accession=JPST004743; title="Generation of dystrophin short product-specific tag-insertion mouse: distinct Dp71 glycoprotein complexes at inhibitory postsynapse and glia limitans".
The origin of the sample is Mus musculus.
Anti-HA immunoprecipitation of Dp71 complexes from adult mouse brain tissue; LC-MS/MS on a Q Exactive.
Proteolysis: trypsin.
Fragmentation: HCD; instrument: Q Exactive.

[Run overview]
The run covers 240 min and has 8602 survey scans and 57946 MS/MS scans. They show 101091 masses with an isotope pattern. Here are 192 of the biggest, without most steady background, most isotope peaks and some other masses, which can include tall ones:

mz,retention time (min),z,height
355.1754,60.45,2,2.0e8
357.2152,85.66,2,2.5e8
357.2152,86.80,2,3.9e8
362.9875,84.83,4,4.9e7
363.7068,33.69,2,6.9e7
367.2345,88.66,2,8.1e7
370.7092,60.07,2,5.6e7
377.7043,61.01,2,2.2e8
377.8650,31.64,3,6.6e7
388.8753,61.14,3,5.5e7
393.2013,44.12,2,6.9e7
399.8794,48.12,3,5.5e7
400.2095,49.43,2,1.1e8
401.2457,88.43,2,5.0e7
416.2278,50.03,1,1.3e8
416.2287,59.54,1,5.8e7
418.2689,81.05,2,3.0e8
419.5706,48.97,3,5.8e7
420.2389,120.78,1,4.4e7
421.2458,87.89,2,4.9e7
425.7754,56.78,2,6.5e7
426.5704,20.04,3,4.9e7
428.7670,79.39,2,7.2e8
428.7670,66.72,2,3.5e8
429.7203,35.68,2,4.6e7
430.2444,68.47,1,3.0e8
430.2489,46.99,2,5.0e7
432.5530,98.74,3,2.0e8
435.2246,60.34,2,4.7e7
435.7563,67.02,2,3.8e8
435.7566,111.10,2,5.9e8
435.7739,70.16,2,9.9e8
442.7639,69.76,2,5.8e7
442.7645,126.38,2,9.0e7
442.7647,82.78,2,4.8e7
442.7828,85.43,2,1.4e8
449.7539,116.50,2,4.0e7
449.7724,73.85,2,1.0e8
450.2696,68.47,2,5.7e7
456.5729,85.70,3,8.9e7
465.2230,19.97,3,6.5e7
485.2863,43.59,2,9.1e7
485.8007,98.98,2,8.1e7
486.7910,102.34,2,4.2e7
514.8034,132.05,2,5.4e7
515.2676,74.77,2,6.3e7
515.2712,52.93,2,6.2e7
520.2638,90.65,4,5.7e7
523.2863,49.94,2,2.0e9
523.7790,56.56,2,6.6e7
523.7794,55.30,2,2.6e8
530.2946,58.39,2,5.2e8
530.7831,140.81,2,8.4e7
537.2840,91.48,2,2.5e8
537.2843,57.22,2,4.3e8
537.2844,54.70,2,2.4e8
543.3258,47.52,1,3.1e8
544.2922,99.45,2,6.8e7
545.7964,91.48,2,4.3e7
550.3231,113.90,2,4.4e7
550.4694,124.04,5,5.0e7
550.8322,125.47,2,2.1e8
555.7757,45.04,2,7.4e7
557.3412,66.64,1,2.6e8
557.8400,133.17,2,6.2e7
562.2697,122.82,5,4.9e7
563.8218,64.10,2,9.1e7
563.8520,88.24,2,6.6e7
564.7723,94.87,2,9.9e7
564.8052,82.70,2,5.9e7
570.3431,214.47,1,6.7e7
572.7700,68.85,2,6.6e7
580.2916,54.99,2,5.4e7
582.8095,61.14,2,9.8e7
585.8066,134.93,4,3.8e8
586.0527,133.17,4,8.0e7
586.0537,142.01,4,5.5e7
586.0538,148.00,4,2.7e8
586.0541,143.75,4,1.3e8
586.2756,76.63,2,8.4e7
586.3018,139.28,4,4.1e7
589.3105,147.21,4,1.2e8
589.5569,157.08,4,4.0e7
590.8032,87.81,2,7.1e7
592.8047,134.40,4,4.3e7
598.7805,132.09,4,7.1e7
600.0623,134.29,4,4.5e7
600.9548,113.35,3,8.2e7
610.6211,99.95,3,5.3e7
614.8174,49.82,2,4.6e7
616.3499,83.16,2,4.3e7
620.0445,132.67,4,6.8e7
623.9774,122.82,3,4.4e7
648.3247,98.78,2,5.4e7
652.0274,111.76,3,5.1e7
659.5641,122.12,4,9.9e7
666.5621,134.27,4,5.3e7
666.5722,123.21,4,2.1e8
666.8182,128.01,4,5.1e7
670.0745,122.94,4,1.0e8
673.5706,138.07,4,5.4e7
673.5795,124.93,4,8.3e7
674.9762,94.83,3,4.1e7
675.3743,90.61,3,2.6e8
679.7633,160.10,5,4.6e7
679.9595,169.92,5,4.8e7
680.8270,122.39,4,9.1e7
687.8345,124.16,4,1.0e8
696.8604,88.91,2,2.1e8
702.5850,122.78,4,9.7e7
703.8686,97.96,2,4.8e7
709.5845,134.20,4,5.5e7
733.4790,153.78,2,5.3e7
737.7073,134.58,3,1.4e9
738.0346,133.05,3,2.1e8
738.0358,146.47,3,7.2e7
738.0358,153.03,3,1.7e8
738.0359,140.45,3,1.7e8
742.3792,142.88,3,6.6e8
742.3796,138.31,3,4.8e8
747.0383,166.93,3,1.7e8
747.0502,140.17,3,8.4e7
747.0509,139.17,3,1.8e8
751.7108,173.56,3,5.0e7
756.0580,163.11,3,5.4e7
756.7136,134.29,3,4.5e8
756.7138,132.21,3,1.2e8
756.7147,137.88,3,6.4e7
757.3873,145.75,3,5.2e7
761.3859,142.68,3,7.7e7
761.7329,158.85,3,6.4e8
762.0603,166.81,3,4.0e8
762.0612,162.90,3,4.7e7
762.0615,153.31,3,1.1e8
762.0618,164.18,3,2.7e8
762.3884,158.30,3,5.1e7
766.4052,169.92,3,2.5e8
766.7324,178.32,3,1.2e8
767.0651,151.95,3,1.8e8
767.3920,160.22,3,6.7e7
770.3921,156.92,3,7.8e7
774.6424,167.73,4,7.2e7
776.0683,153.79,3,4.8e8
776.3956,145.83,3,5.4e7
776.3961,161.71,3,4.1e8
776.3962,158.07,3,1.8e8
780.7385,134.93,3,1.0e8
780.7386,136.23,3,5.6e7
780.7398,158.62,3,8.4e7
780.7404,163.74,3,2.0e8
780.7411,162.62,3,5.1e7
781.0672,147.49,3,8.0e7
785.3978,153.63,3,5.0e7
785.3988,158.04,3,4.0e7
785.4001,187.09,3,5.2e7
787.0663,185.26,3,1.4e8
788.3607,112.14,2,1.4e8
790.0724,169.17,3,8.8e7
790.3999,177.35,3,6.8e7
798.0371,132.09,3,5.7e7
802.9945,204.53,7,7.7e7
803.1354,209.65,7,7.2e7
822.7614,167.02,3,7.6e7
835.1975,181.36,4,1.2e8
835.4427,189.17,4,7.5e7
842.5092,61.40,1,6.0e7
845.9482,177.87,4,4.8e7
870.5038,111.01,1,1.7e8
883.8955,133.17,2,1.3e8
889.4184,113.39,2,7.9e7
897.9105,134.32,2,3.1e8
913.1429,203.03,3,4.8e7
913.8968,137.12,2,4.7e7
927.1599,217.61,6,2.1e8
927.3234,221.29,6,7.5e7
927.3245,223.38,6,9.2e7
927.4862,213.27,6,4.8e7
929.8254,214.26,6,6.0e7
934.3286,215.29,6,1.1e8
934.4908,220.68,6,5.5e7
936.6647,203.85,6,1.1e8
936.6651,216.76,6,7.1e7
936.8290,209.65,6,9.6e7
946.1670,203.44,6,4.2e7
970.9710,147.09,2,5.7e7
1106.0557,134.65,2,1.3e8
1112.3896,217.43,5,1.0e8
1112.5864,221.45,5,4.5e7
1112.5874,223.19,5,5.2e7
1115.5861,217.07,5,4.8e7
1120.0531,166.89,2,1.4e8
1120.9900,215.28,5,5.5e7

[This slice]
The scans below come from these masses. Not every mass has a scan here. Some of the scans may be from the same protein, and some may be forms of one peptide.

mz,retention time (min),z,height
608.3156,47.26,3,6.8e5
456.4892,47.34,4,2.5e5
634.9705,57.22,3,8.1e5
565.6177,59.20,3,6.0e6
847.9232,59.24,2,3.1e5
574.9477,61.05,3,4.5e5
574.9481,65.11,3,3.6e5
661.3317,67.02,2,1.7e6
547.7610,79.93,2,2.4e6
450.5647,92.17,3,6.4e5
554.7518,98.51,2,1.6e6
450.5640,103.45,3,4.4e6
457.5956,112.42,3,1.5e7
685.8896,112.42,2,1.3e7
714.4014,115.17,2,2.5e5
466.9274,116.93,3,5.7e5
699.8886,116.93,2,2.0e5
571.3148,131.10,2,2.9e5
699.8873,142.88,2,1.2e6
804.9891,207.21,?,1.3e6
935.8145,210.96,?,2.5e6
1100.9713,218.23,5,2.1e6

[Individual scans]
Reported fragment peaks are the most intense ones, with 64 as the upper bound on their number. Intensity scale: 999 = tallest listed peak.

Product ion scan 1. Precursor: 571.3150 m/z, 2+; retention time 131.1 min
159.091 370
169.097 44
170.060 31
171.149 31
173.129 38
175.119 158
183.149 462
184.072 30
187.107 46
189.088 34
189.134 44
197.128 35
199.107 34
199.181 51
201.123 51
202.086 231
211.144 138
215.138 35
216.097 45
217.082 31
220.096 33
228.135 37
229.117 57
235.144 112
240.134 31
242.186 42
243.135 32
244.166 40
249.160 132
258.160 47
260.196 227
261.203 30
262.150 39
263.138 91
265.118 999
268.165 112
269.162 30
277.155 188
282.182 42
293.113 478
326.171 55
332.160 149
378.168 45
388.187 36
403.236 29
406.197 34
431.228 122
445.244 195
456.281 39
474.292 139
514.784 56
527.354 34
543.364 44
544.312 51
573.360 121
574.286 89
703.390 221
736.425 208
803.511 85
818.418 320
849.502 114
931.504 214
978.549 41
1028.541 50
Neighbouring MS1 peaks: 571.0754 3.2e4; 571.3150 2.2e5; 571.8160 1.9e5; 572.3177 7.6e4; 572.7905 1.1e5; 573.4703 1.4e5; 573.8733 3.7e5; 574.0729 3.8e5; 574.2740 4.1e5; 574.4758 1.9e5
Peak annotations: 260.196 y2 +LK; 474.292 y4 +S(fo)V; 573.360 y5 +V; 736.425 y6 +Y; 849.502 y7 +I; 978.549 y8 +E; 293.113 b2 +YE; 406.197 b3 +I; 242.186 y2-H2O; 456.281 y4-H2O; 388.187 b3-H2O; 265.118 a2; 378.168 int. YVS(fo)
Match: YEIYVS(fo)VLK 0.90
Protein: PH and SEC7 domain-containing protein 3 (Psd3, Q2PFD7)

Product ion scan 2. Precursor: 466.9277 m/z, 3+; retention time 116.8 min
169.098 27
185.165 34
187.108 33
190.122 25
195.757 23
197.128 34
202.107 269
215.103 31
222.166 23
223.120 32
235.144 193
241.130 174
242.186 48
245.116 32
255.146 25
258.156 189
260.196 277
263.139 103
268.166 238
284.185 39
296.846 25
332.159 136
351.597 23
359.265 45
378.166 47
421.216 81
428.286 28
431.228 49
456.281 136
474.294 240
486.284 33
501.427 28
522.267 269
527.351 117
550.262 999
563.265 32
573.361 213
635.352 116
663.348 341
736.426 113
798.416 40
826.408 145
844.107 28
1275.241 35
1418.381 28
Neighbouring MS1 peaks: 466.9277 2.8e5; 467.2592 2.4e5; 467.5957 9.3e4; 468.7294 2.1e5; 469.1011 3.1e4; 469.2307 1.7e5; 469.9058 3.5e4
Relative to scan 1, the neutral mass is about 257.15 Da heavier. The peaks in common include scan 1's y2, y4, y5 and y6. Moved by the same mass: that scan's b2 to 550.262 (b4 here), b3 to 663.348 (b5 here).
Peak annotations: 260.196 y2 +LK; 359.265 y3 +V; 474.294 y4 +S(fo); 573.361 y5 +V; 736.426 y6 +Y; 258.156 b2 +TR; 421.216 b3 +Y; 550.262 b4 +E; 663.348 b5 +I; 826.408 b6 +Y; 242.186 y2-H2O; 456.281 y4-H2O; 241.130 b2-NH3; 202.107 b3-H2O(2+); 522.267 a4; 635.352 a5; 798.416 a6; 187.108 int. VS(fo)-CO; 215.103 int. VS(fo); 235.144 int. YV-CO; 263.139 int. YV; 378.166 int. YVS(fo)
Match: TRYEIYVS(fo)VLK 0.90
Protein: PH and SEC7 domain-containing protein 3 (Psd3, Q2PFD7)

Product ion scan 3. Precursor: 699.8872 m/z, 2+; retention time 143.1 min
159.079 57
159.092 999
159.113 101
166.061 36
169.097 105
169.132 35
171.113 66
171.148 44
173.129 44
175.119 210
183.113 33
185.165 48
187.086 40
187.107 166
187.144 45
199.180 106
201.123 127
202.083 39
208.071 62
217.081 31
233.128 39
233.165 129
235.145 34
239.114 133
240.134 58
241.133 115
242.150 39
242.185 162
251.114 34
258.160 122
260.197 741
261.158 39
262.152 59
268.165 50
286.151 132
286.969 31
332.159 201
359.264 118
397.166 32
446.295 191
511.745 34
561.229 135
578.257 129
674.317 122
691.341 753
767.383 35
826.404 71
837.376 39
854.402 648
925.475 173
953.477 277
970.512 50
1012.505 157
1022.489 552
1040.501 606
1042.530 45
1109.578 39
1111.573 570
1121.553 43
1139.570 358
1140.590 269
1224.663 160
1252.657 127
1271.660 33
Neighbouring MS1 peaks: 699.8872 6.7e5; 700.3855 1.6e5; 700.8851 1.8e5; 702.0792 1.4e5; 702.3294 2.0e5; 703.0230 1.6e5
Peak annotations: 260.197 y2 +LK; 359.264 y3 +V; 446.295 y4 +S; 286.151 b2 +(fo)-TR; 578.257 b4 +YE; 691.341 b5 +I; 854.402 b6 +Y; 953.477 b7 +V; 1040.501 b8 +S; 1139.570 b9 +V; 1252.657 b10 +L; 242.185 y2-H2O; 561.229 b4-NH3; 674.317 b5-NH3; 837.376 b6-NH3; 1022.489 b8-H2O; 511.745 b8-H2O(2+); 1121.553 b9-H2O; 258.160 a2; 826.404 a6; 925.475 a7; 1012.505 a8; 1111.573 a9; 1224.663 a10; 159.113 int. VS-CO; 169.097 int. VS-H2O; 187.107 int. VS
Match: (fo)-TRYEIYVSVLK 0.70 / T(fo)RYEIYVSVLK 0.05
Protein: PH and SEC7 domain-containing protein 3 (Psd3, Q2PFD7), if the peptide is right

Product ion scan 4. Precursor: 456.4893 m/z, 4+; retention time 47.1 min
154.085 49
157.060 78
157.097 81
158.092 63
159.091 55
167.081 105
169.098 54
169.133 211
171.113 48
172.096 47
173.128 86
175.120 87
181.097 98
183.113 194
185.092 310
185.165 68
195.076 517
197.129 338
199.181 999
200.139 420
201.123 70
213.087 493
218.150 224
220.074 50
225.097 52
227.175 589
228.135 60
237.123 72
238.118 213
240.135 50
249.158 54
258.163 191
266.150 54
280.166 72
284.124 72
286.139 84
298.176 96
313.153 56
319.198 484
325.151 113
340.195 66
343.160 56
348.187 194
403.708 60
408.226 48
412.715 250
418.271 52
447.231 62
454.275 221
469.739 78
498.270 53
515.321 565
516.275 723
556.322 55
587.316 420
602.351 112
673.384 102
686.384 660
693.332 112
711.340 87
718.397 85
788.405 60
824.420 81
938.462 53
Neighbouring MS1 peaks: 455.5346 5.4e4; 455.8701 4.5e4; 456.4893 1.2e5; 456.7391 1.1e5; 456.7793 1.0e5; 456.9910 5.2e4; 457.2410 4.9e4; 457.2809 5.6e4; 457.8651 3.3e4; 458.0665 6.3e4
Peak annotations: 218.150 y2 +AK; 319.198 y3 +T; 418.271 y4 +V; 515.321 y5 +P; 258.163 y5(2+); 602.351 y6 +S; 673.384 y7 +A; 788.405 y8 +D; 711.340 b7; 824.420 b8 +L; 412.715 b8(2+); 938.462 b9 +N; 469.739 b9(2+); 200.139 y2-H2O; 201.123 y2-NH3; 249.158 y5-H2O(2+); 693.332 b7-H2O; 403.708 b8-H2O(2+); 280.166 int. PSL-H2O; 284.124 int. PDA; 298.176 int. PSL
Match: KSHSSPSLNPDASPVTAK 0.99
Protein: PH and SEC7 domain-containing protein 3 (Psd3, Q2PFD7)

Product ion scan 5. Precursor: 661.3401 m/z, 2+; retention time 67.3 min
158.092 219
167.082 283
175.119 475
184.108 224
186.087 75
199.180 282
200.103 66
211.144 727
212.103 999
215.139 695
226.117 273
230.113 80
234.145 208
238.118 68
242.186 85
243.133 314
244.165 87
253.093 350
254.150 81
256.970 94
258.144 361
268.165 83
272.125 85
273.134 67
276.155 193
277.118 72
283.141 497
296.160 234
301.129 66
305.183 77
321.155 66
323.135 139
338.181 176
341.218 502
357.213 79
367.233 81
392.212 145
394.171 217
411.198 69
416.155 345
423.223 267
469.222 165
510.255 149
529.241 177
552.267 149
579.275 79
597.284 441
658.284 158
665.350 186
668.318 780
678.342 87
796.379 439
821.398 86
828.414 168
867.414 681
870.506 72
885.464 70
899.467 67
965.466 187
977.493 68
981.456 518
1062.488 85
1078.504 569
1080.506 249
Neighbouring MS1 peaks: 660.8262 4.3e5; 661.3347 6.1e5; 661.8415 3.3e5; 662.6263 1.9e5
Peak annotations: 276.155 y2 +EK; 423.223 y3 +F; 552.267 y4 +E; 665.350 y5 +L; 828.414 y6 +Y; 965.466 y7 +H; 1080.506 y8 +D; 242.186 b2 +LK; 357.213 b3 +D; 899.467 b7; 258.144 y2-H2O; 1062.488 y8-H2O
Match: LKDHYLEFEK 0.90
Protein: PH and SEC7 domain-containing protein 3 (Psd3, Q2PFD7)
Likely co-fragmented peptide: LEPNAQAQMYR, charge 2, m/z 660.83; its peaks: 175.119 y1; 243.133 b2; 338.181 y2; 469.222 y3; 597.284 y4; 668.318 y5; 796.379 y6; 867.414 y7; 981.456 y8; 1078.504 y9

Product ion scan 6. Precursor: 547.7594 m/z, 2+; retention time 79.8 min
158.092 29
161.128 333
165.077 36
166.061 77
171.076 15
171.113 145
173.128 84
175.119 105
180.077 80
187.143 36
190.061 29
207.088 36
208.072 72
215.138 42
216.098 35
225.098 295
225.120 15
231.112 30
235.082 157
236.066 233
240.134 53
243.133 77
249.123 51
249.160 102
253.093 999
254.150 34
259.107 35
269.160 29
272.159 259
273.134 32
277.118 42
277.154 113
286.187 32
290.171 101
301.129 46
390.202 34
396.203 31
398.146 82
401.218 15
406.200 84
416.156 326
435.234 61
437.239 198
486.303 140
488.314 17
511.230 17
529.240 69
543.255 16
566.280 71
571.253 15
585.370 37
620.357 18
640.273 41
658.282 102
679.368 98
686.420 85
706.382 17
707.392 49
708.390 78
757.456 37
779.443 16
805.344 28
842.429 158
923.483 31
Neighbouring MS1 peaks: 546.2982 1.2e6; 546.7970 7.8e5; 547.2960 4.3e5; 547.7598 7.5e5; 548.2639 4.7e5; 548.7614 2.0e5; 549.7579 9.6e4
Peak annotations: 161.128 y1 +K(me); 290.171 y2 +E; 437.239 y3 +F; 566.280 y4 +E; 679.368 y5 +L; 842.429 y6 +Y; 253.093 b2 +DH; 416.156 b3 +Y; 529.240 b4 +L; 658.282 b5 +E; 805.344 b6 +F; 272.159 y2-H2O; 235.082 b2-H2O; 398.146 b3-H2O; 511.230 b4-H2O; 640.273 b5-H2O; 225.098 a2; 215.138 int. LE-CO; 243.133 int. LE; 249.123 int. EF-CO; 249.160 int. YL-CO; 259.107 int. EF-H2O; 273.134 int. HY-CO; 277.118 int. EF; 277.154 int. YL; 301.129 int. HY; 390.202 int. LEF; 543.255 int. HYLE
Match: DHYLEFEK(me) 0.45 / DHYLEFE(me)K 0.45
Protein: PH and SEC7 domain-containing protein 3 (Psd3, Q2PFD7)

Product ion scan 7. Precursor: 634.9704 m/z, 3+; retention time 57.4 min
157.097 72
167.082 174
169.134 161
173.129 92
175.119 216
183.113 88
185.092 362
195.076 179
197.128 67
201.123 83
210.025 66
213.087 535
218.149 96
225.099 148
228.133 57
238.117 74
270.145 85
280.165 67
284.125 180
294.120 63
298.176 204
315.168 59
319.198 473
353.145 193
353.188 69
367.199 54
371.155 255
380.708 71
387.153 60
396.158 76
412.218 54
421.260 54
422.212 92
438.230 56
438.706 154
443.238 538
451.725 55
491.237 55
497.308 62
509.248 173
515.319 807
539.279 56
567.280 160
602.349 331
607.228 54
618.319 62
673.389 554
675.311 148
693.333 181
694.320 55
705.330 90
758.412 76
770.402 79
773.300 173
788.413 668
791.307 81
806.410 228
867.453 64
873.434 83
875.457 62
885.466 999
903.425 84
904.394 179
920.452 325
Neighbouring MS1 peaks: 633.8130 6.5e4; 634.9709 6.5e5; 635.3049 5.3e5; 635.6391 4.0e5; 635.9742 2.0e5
Peak annotations: 218.149 y2 +AK; 319.198 y3 +T; 515.319 y5 +PV; 602.349 y6 +S; 673.389 y7 +A; 788.413 y8 +D; 885.466 y9 +P; 443.238 y9(2+); 353.188 b3 +KSH; 607.228 b5 +SS(ph); 791.307 b7 +PS; 396.158 b7(2+); 904.394 b8 +L; 201.123 y2-NH3; 497.308 y5-H2O; 770.402 y8-H2O; 867.453 y9-H2O; 422.212 b4-H2O; 509.248 b5-H3PO4; 693.333 b7-H3PO4; 773.300 b7-H2O; 387.153 b7-H2O(2+); 806.410 b8-H3PO4; 920.452 b9-H3PO4; 157.097 int. PS-CO; 167.082 int. PS-H2O; 169.134 int. PV-CO; 185.092 int. PS; 197.128 int. PV; 213.087 int. PD; 225.099 int. SH; 228.133 int. LN; 280.165 int. PSL-H2O; 284.125 int. PDA; 298.176 int. PSL; 315.168 int. SLN; 371.155 int. PDAS; 412.218 int. PSLN; 567.280 int. PDASPV
Match: KSHSS(ph)PSLNPDASPVTAK 0.35 / KSHS(ph)SPSLNPDASPVTAK 0.30 / KS(ph)HSSPSLNPDASPVTAK 0.15
Protein: PH and SEC7 domain-containing protein 3 (Psd3, Q2PFD7), if the peptide is right

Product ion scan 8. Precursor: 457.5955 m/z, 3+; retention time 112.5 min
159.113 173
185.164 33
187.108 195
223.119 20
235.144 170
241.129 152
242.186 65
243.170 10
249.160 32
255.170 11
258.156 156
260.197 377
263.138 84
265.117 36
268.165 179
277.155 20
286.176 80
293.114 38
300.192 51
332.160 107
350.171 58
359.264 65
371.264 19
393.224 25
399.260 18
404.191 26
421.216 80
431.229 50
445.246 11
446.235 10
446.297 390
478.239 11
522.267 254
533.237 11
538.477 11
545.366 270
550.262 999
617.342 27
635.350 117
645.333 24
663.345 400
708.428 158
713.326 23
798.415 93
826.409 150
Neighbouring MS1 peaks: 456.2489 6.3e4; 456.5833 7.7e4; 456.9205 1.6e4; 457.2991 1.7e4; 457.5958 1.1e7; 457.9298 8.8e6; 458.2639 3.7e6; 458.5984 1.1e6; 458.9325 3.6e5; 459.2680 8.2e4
Relative to scan 2, this peptide measures about 28.00 Da lighter. Shared peaks include scan 2's b2, b3, b4, b5, b6, y2 and y3. Moved by the same mass: that scan's y4 to 446.297, y5 to 545.366, y6 to 708.428.
Peak annotations: 260.197 y2 +LK; 359.264 y3 +V; 446.297 y4 +S; 545.366 y5 +V; 708.428 y6 +Y; 258.156 b2 +TR; 421.216 b3 +Y; 550.262 b4 +E; 663.345 b5 +I; 826.409 b6 +Y; 242.186 y2-H2O; 243.170 y2-NH3; 241.129 b2-NH3; 404.191 b3-NH3; 533.237 b4-NH3; 645.333 b5-H2O; 393.224 a3; 522.267 a4; 635.350 a5; 798.415 a6; 159.113 int. VS-CO; 187.108 int. VS; 235.144 int. YV-CO; 249.160 int. IY-CO; 263.138 int. YV; 265.117 int. YE-CO; 268.165 int. VSV-H2O; 277.155 int. IY; 286.176 int. VSV; 293.114 int. YE; 300.192 int. SVL; 332.160 int. YVS-H2O; 350.171 int. YVS; 399.260 int. VSVL
Match: TRYEIYVSVLK 0.99
Protein: PH and SEC7 domain-containing protein 3 (Psd3, Q2PFD7)

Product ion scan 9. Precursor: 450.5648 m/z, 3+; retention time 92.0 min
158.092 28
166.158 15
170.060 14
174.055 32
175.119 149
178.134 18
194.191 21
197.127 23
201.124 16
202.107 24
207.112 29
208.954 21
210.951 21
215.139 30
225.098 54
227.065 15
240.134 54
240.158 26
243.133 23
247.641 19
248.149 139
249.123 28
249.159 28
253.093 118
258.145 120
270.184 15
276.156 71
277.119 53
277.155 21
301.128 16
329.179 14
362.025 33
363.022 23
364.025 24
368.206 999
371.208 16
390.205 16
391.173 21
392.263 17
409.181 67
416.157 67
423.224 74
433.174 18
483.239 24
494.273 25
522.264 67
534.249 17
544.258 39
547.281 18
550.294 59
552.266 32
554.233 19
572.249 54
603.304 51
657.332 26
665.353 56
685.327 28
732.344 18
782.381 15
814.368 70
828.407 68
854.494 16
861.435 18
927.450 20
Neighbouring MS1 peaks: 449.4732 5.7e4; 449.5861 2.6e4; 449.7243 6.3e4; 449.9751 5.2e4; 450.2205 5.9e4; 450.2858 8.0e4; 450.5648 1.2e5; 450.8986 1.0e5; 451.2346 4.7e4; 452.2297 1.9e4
Relative to scan 5, this peptide measures about 28.01 Da heavier. Shared peaks include that scan's y2, y3, y4, y5 and y6.
Peak annotations: 276.156 y2 +EK; 423.224 y3 +F; 552.266 y4 +E; 665.353 y5 +L; 828.407 y6 +Y; 483.239 y7(2+) +H; 270.184 b2 +(fo)-LK; 522.264 b4 +DH; 685.327 b5 +Y; 927.450 b7 +LE; 258.145 y2-H2O; 534.249 y4-H2O; 494.273 a4; 657.332 a5
Match: (fo)-LKDHYLEFEK 0.85
Protein: PH and SEC7 domain-containing protein 3 (Psd3, Q2PFD7)

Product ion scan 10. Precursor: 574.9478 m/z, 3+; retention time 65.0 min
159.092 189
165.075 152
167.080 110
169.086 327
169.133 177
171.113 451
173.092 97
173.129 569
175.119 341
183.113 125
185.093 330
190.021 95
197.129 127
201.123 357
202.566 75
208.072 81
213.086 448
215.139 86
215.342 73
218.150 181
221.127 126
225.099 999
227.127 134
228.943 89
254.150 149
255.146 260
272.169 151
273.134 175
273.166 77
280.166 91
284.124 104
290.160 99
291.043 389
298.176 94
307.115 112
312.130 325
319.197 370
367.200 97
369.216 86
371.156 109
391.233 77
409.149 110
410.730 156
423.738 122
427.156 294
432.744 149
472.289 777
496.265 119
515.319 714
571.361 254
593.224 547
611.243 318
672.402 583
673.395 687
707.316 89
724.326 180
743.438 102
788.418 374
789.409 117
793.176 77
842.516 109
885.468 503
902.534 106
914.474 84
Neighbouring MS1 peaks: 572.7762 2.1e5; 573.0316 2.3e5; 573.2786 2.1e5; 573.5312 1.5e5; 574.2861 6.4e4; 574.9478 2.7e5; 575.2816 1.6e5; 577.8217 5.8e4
Relative to scan 4, this peptide measures about 100.11 Da lighter. Recurring here: scan 4's y2, y3, y5, y7 and y8. Shifted by that mass: that scan's b7 to 611.243 (b6 here), b8 to 724.326 (b7 here).
Peak annotations: 218.150 y2 +AK; 319.197 y3 +T; 515.319 y5 +PV; 673.395 y7 +AS; 788.418 y8 +D; 885.468 y9 +P; 225.099 b2 +SH; 312.130 b3 +S; 427.156 b4 +S(fo); 611.243 b6 +PS; 724.326 b7 +L; 201.123 y2-NH3; 409.149 b4-H2O; 280.166 int. PSL-H2O; 284.124 int. PDA; 298.176 int. PSL; 369.216 int. PVTA; 371.156 int. PDAS
Match: SHSS(fo)PSLNPDASPVTAK 0.80 / SHS(fo)SPSLNPDASPVTAK 0.05
Protein: PH and SEC7 domain-containing protein 3 (Psd3, Q2PFD7)

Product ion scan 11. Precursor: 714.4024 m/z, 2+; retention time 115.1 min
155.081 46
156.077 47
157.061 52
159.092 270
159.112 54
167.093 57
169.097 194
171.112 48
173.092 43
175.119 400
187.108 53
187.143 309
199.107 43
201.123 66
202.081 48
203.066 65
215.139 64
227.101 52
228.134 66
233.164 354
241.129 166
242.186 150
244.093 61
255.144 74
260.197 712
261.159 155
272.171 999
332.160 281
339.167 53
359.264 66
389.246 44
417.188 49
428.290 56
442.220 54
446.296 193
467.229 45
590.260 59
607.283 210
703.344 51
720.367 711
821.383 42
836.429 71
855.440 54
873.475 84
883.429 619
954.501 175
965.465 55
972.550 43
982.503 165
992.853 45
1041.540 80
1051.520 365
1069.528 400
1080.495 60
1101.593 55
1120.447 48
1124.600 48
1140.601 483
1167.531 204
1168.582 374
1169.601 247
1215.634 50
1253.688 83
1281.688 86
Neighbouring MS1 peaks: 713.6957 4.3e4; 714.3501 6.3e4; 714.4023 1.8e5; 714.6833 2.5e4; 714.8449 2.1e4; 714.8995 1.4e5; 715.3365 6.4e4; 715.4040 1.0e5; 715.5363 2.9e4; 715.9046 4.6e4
Compared with scan 8, this peptide measures about 57.03 Da heavier. Shared peaks include scan 8's y2, y3 and y4. Shifted by that mass: that scan's b4 to 607.283, b5 to 720.367, b6 to 883.429.
Peak annotations: 260.197 y2 +LK; 359.264 y3 +V; 446.296 y4 +S; 607.283 b4; 720.367 b5 +I; 883.429 b6 +Y; 442.220 b6(2+); 982.503 b7 +V; 1069.528 b8 +S; 1281.688 b10 +VL; 242.186 y2-H2O; 428.290 y4-H2O; 241.129 b2-NH3; 590.260 b4-NH3; 703.344 b5-NH3; 965.465 b7-NH3; 1051.520 b8-H2O; 855.440 a6; 954.501 a7; 1041.540 a8; 1253.688 a10; 159.112 int. VS-CO; 169.097 int. VS-H2O; 187.108 int. VS
Match: TRYE(cam)IYVSVLK 0.60
Protein: PH and SEC7 domain-containing protein 3 (Psd3, Q2PFD7), if the peptide is right

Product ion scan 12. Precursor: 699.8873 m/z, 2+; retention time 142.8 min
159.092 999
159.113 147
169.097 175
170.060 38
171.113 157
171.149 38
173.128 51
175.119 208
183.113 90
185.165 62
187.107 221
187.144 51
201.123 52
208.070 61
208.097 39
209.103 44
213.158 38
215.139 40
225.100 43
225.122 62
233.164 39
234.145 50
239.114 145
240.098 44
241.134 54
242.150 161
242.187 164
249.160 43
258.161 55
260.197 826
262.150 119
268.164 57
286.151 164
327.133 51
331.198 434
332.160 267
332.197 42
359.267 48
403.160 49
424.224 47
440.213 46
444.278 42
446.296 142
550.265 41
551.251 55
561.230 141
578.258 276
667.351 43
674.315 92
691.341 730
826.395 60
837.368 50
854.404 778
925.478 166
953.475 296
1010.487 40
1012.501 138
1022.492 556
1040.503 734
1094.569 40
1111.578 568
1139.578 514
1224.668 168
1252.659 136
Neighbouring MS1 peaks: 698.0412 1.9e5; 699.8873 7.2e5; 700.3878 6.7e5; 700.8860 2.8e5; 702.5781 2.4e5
Compared with scan 8, the neutral mass is about 28.00 Da heavier. Shared peaks include that scan's y2, y3 and y4. Moved by the same mass: scan 8's b2 to 286.151, b4 to 578.258, b5 to 691.341, b6 to 854.404.
Peak annotations: 260.197 y2 +LK; 359.267 y3 +V; 446.296 y4 +S; 286.151 b2 +(fo)-TR; 578.258 b4 +YE; 691.341 b5 +I; 854.404 b6 +Y; 953.475 b7 +V; 1040.503 b8 +S; 1139.578 b9 +V; 1252.659 b10 +L; 242.187 y2-H2O; 561.230 b4-NH3; 674.315 b5-NH3; 1022.492 b8-H2O; 550.265 a4; 925.478 a7; 1111.578 a9; 1224.668 a10; 159.113 int. VS-CO; 169.097 int. VS-H2O; 185.165 int. VL-CO; 187.107 int. VS; 213.158 int. VL
Match: (fo)-TRYEIYVSVLK 0.70 / T(fo)RYEIYVSVLK 0.10
Protein: PH and SEC7 domain-containing protein 3 (Psd3, Q2PFD7), if the peptide is right

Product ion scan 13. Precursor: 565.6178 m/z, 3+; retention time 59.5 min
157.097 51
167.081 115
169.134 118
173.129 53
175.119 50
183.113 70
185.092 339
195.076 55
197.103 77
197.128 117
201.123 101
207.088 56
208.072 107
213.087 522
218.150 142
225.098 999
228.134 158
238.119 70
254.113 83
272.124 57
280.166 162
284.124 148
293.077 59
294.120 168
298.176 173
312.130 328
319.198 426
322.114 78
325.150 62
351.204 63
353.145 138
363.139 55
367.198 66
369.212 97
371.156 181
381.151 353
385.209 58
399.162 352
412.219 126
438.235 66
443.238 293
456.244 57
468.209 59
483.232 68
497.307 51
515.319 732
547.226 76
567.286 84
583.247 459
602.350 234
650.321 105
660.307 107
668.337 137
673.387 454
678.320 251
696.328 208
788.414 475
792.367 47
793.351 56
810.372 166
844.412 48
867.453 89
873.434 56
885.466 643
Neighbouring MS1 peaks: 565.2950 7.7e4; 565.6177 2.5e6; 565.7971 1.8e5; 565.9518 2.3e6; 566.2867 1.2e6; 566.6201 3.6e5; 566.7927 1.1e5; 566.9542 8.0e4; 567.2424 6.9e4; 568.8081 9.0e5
Against scan 4, the neutral mass is about 128.10 Da lighter. Recurring here: scan 4's y2, y3, y5, y6, y7 and y8. Shifted by that mass: scan 4's b7 to 583.247 (b6 here), b8 to 696.328 (b7 here), b9 to 810.372 (b8 here).
Peak annotations: 218.150 y2 +AK; 319.198 y3 +T; 515.319 y5 +PV; 602.350 y6 +S; 673.387 y7 +A; 788.414 y8 +D; 885.466 y9 +P; 443.238 y9(2+); 225.098 b2 +SH; 312.130 b3 +S; 399.162 b4 +S; 583.247 b6 +PS; 696.328 b7 +L; 810.372 b8 +N; 201.123 y2-NH3; 497.307 y5-H2O; 867.453 y9-H2O; 207.088 b2-H2O; 294.120 b3-H2O; 381.151 b4-H2O; 678.320 b7-H2O; 792.367 b8-H2O; 793.351 b8-NH3; 197.103 a2; 668.337 a7; 157.097 int. SP-CO; 167.081 int. SP-H2O; 169.134 int. PV-CO; 185.092 int. SP; 197.128 int. PV; 213.087 int. PD; 228.134 int. LN; 254.113 int. SSP-H2O; 272.124 int. SSP; 280.166 int. PSL-H2O; 284.124 int. PDA; 298.176 int. PSL; 369.212 int. PVTA; 371.156 int. PDAS; 385.209 int. SPSL; 412.219 int. PSLN; 468.209 int. PDASP
Match: SHSSPSLNPDASPVTAK 0.99
Protein: PH and SEC7 domain-containing protein 3 (Psd3, Q2PFD7)

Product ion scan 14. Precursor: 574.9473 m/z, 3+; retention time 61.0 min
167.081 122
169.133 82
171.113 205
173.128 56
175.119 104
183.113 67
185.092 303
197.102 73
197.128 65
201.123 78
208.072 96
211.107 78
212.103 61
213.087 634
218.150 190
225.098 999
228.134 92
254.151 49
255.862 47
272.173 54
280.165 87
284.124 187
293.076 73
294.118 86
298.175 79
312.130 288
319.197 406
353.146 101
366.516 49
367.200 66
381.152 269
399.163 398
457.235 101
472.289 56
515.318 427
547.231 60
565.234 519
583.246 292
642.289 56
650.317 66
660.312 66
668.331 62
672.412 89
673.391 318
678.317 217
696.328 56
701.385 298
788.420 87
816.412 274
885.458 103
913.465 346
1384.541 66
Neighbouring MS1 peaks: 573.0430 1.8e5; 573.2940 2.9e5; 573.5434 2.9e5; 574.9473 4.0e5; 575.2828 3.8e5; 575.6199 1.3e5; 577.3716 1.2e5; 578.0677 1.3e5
Compared with scan 13, this peptide measures about 27.99 Da heavier. The peaks in common include that scan's b2, b3, b4, b6, b7, y2, y3 and y5. Moved by the same mass, divided by the ion's charge: scan 13's y7 to 701.385, y8 to 816.412, y9 to 913.465, y9(2+) to 457.235.
Peak annotations: 218.150 y2 +AK; 319.197 y3 +T; 515.318 y5 +PV; 701.385 y7 +AS(fo); 816.412 y8 +D; 913.465 y9 +P; 457.235 y9(2+); 225.098 b2 +SH; 312.130 b3 +S; 399.163 b4 +S; 583.246 b6 +PS; 696.328 b7 +L; 201.123 y2-NH3; 294.118 b3-H2O; 381.152 b4-H2O; 565.234 b6-H2O; 678.317 b7-H2O; 197.102 a2; 668.331 a7; 167.081 int. SP-H2O; 169.133 int. PV-CO; 185.092 int. SP; 197.128 int. PV; 212.103 int. NP; 213.087 int. PD; 228.134 int. LN; 280.165 int. PSL-H2O; 284.124 int. PDA; 298.175 int. PSL
Match: SHSSPSLNPDAS(fo)PVTAK 0.85
Protein: PH and SEC7 domain-containing protein 3 (Psd3, Q2PFD7)

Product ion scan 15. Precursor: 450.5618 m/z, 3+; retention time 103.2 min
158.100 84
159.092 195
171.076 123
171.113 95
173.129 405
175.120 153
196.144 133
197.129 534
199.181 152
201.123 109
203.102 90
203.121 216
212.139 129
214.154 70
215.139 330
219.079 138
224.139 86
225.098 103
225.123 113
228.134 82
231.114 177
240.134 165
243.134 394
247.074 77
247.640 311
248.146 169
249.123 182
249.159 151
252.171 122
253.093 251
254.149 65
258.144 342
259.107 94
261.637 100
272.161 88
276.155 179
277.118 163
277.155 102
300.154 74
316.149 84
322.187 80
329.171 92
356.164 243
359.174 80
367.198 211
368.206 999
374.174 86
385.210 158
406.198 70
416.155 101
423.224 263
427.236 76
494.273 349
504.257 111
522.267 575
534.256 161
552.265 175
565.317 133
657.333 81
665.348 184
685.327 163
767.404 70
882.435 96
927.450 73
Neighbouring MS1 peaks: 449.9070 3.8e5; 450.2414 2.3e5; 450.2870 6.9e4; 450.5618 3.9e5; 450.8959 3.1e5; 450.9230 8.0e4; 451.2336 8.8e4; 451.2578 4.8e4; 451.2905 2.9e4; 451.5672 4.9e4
The same precursor as scan 9, but 11 min later. The peaks in common include scan 9's b4, b5, b7, y2, y3, y4 and y5.
Peak annotations: 276.155 y2 +EK; 423.224 y3 +F; 552.265 y4 +E; 665.348 y5 +L; 385.210 b3 +(fo)-LKD; 522.267 b4 +H; 261.637 b4(2+); 685.327 b5 +Y; 927.450 b7 +LE; 258.144 y2-H2O; 406.198 y3-NH3; 534.256 y4-H2O; 252.171 b2-H2O; 367.198 b3-H2O; 504.257 b4-H2O; 494.273 a4; 657.333 a5; 416.155 int. DHY
Match: (fo)-LKDHYLEFEK 0.85
Protein: PH and SEC7 domain-containing protein 3 (Psd3, Q2PFD7)

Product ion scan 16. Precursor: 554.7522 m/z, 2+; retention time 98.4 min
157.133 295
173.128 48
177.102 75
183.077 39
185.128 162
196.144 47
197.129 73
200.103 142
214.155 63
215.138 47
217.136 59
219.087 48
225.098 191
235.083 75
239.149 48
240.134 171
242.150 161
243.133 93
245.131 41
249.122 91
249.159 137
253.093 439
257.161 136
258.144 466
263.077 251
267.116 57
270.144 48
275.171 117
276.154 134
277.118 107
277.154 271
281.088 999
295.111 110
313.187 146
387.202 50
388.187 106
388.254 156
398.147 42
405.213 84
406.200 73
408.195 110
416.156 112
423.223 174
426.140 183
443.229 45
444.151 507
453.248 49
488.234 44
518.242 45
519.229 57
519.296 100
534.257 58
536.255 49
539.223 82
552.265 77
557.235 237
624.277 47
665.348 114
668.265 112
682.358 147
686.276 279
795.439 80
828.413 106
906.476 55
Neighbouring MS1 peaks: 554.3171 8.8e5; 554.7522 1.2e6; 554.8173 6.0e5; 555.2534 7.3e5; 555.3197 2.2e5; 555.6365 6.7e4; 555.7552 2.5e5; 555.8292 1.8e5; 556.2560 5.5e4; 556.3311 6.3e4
Compared with scan 15, the neutral mass is about 241.17 Da lighter. Recurring here: that scan's y2, y3, y4 and y5. Moved by the same mass: scan 15's b4 to 281.088 (b2 here), b5 to 444.151 (b3 here), b7 to 686.276 (b5 here).
Peak annotations: 276.154 y2 +EK; 423.223 y3 +F; 552.265 y4 +E; 665.348 y5 +L; 828.413 y6 +Y; 281.088 b2 +(fo)-DH; 444.151 b3 +Y; 557.235 b4 +L; 686.276 b5 +E; 258.144 y2-H2O; 405.213 y3-H2O; 406.200 y3-NH3; 534.257 y4-H2O; 263.077 b2-H2O; 426.140 b3-H2O; 539.223 b4-H2O; 668.265 b5-H2O; 253.093 a2; 416.156 a3; 215.138 int. LE-CO; 243.133 int. LE; 249.122 int. EF-CO; 249.159 int. YL-CO; 277.118 int. EF; 277.154 int. YL
Match: (fo)-DHYLEFEK 0.85
Protein: PH and SEC7 domain-containing protein 3 (Psd3, Q2PFD7)

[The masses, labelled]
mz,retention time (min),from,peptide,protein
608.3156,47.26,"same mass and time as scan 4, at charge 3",KSHSSPSLNPDASPVTAK,Psd3
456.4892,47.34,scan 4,KSHSSPSLNPDASPVTAK,Psd3
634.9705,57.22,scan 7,KSHSS(ph)PSLNPDASPVTAK (only a guess),"Psd3, if the peptide is right"
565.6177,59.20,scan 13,SHSSPSLNPDASPVTAK,Psd3
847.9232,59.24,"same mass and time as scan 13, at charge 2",SHSSPSLNPDASPVTAK,Psd3
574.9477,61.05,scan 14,SHSSPSLNPDAS(fo)PVTAK,Psd3
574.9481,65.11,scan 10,SHSS(fo)PSLNPDASPVTAK (site uncertain),Psd3
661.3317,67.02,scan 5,LKDHYLEFEK,Psd3
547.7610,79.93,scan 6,DHYLEFEK(me) (site uncertain),Psd3
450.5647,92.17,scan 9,(fo)-LKDHYLEFEK,Psd3
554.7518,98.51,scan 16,(fo)-DHYLEFEK,Psd3
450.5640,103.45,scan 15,(fo)-LKDHYLEFEK,Psd3
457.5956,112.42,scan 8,TRYEIYVSVLK,Psd3
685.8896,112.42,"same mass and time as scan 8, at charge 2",TRYEIYVSVLK,Psd3
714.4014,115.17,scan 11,TRYE(cam)IYVSVLK (uncertain),"Psd3, if the peptide is right"
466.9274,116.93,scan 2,TRYEIYVS(fo)VLK,Psd3
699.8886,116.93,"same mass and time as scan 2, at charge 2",TRYEIYVS(fo)VLK,Psd3
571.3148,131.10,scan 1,YEIYVS(fo)VLK,Psd3
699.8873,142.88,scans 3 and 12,(fo)-TRYEIYVSVLK (uncertain),"Psd3, if the peptide is right"
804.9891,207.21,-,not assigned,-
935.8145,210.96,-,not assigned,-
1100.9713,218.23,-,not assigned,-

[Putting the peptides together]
- Scans 1, 2, 4, 5, 6, 8, 9, 10, 13, 14, 15 and 16: 6 peptides of PH and SEC7 domain-containing protein 3 (Psd3, Q2PFD7). These scans cover residues 958-978 and 997-1014 of its 1037 residues. Scans 3, 7, 11 and 12 may belong here too.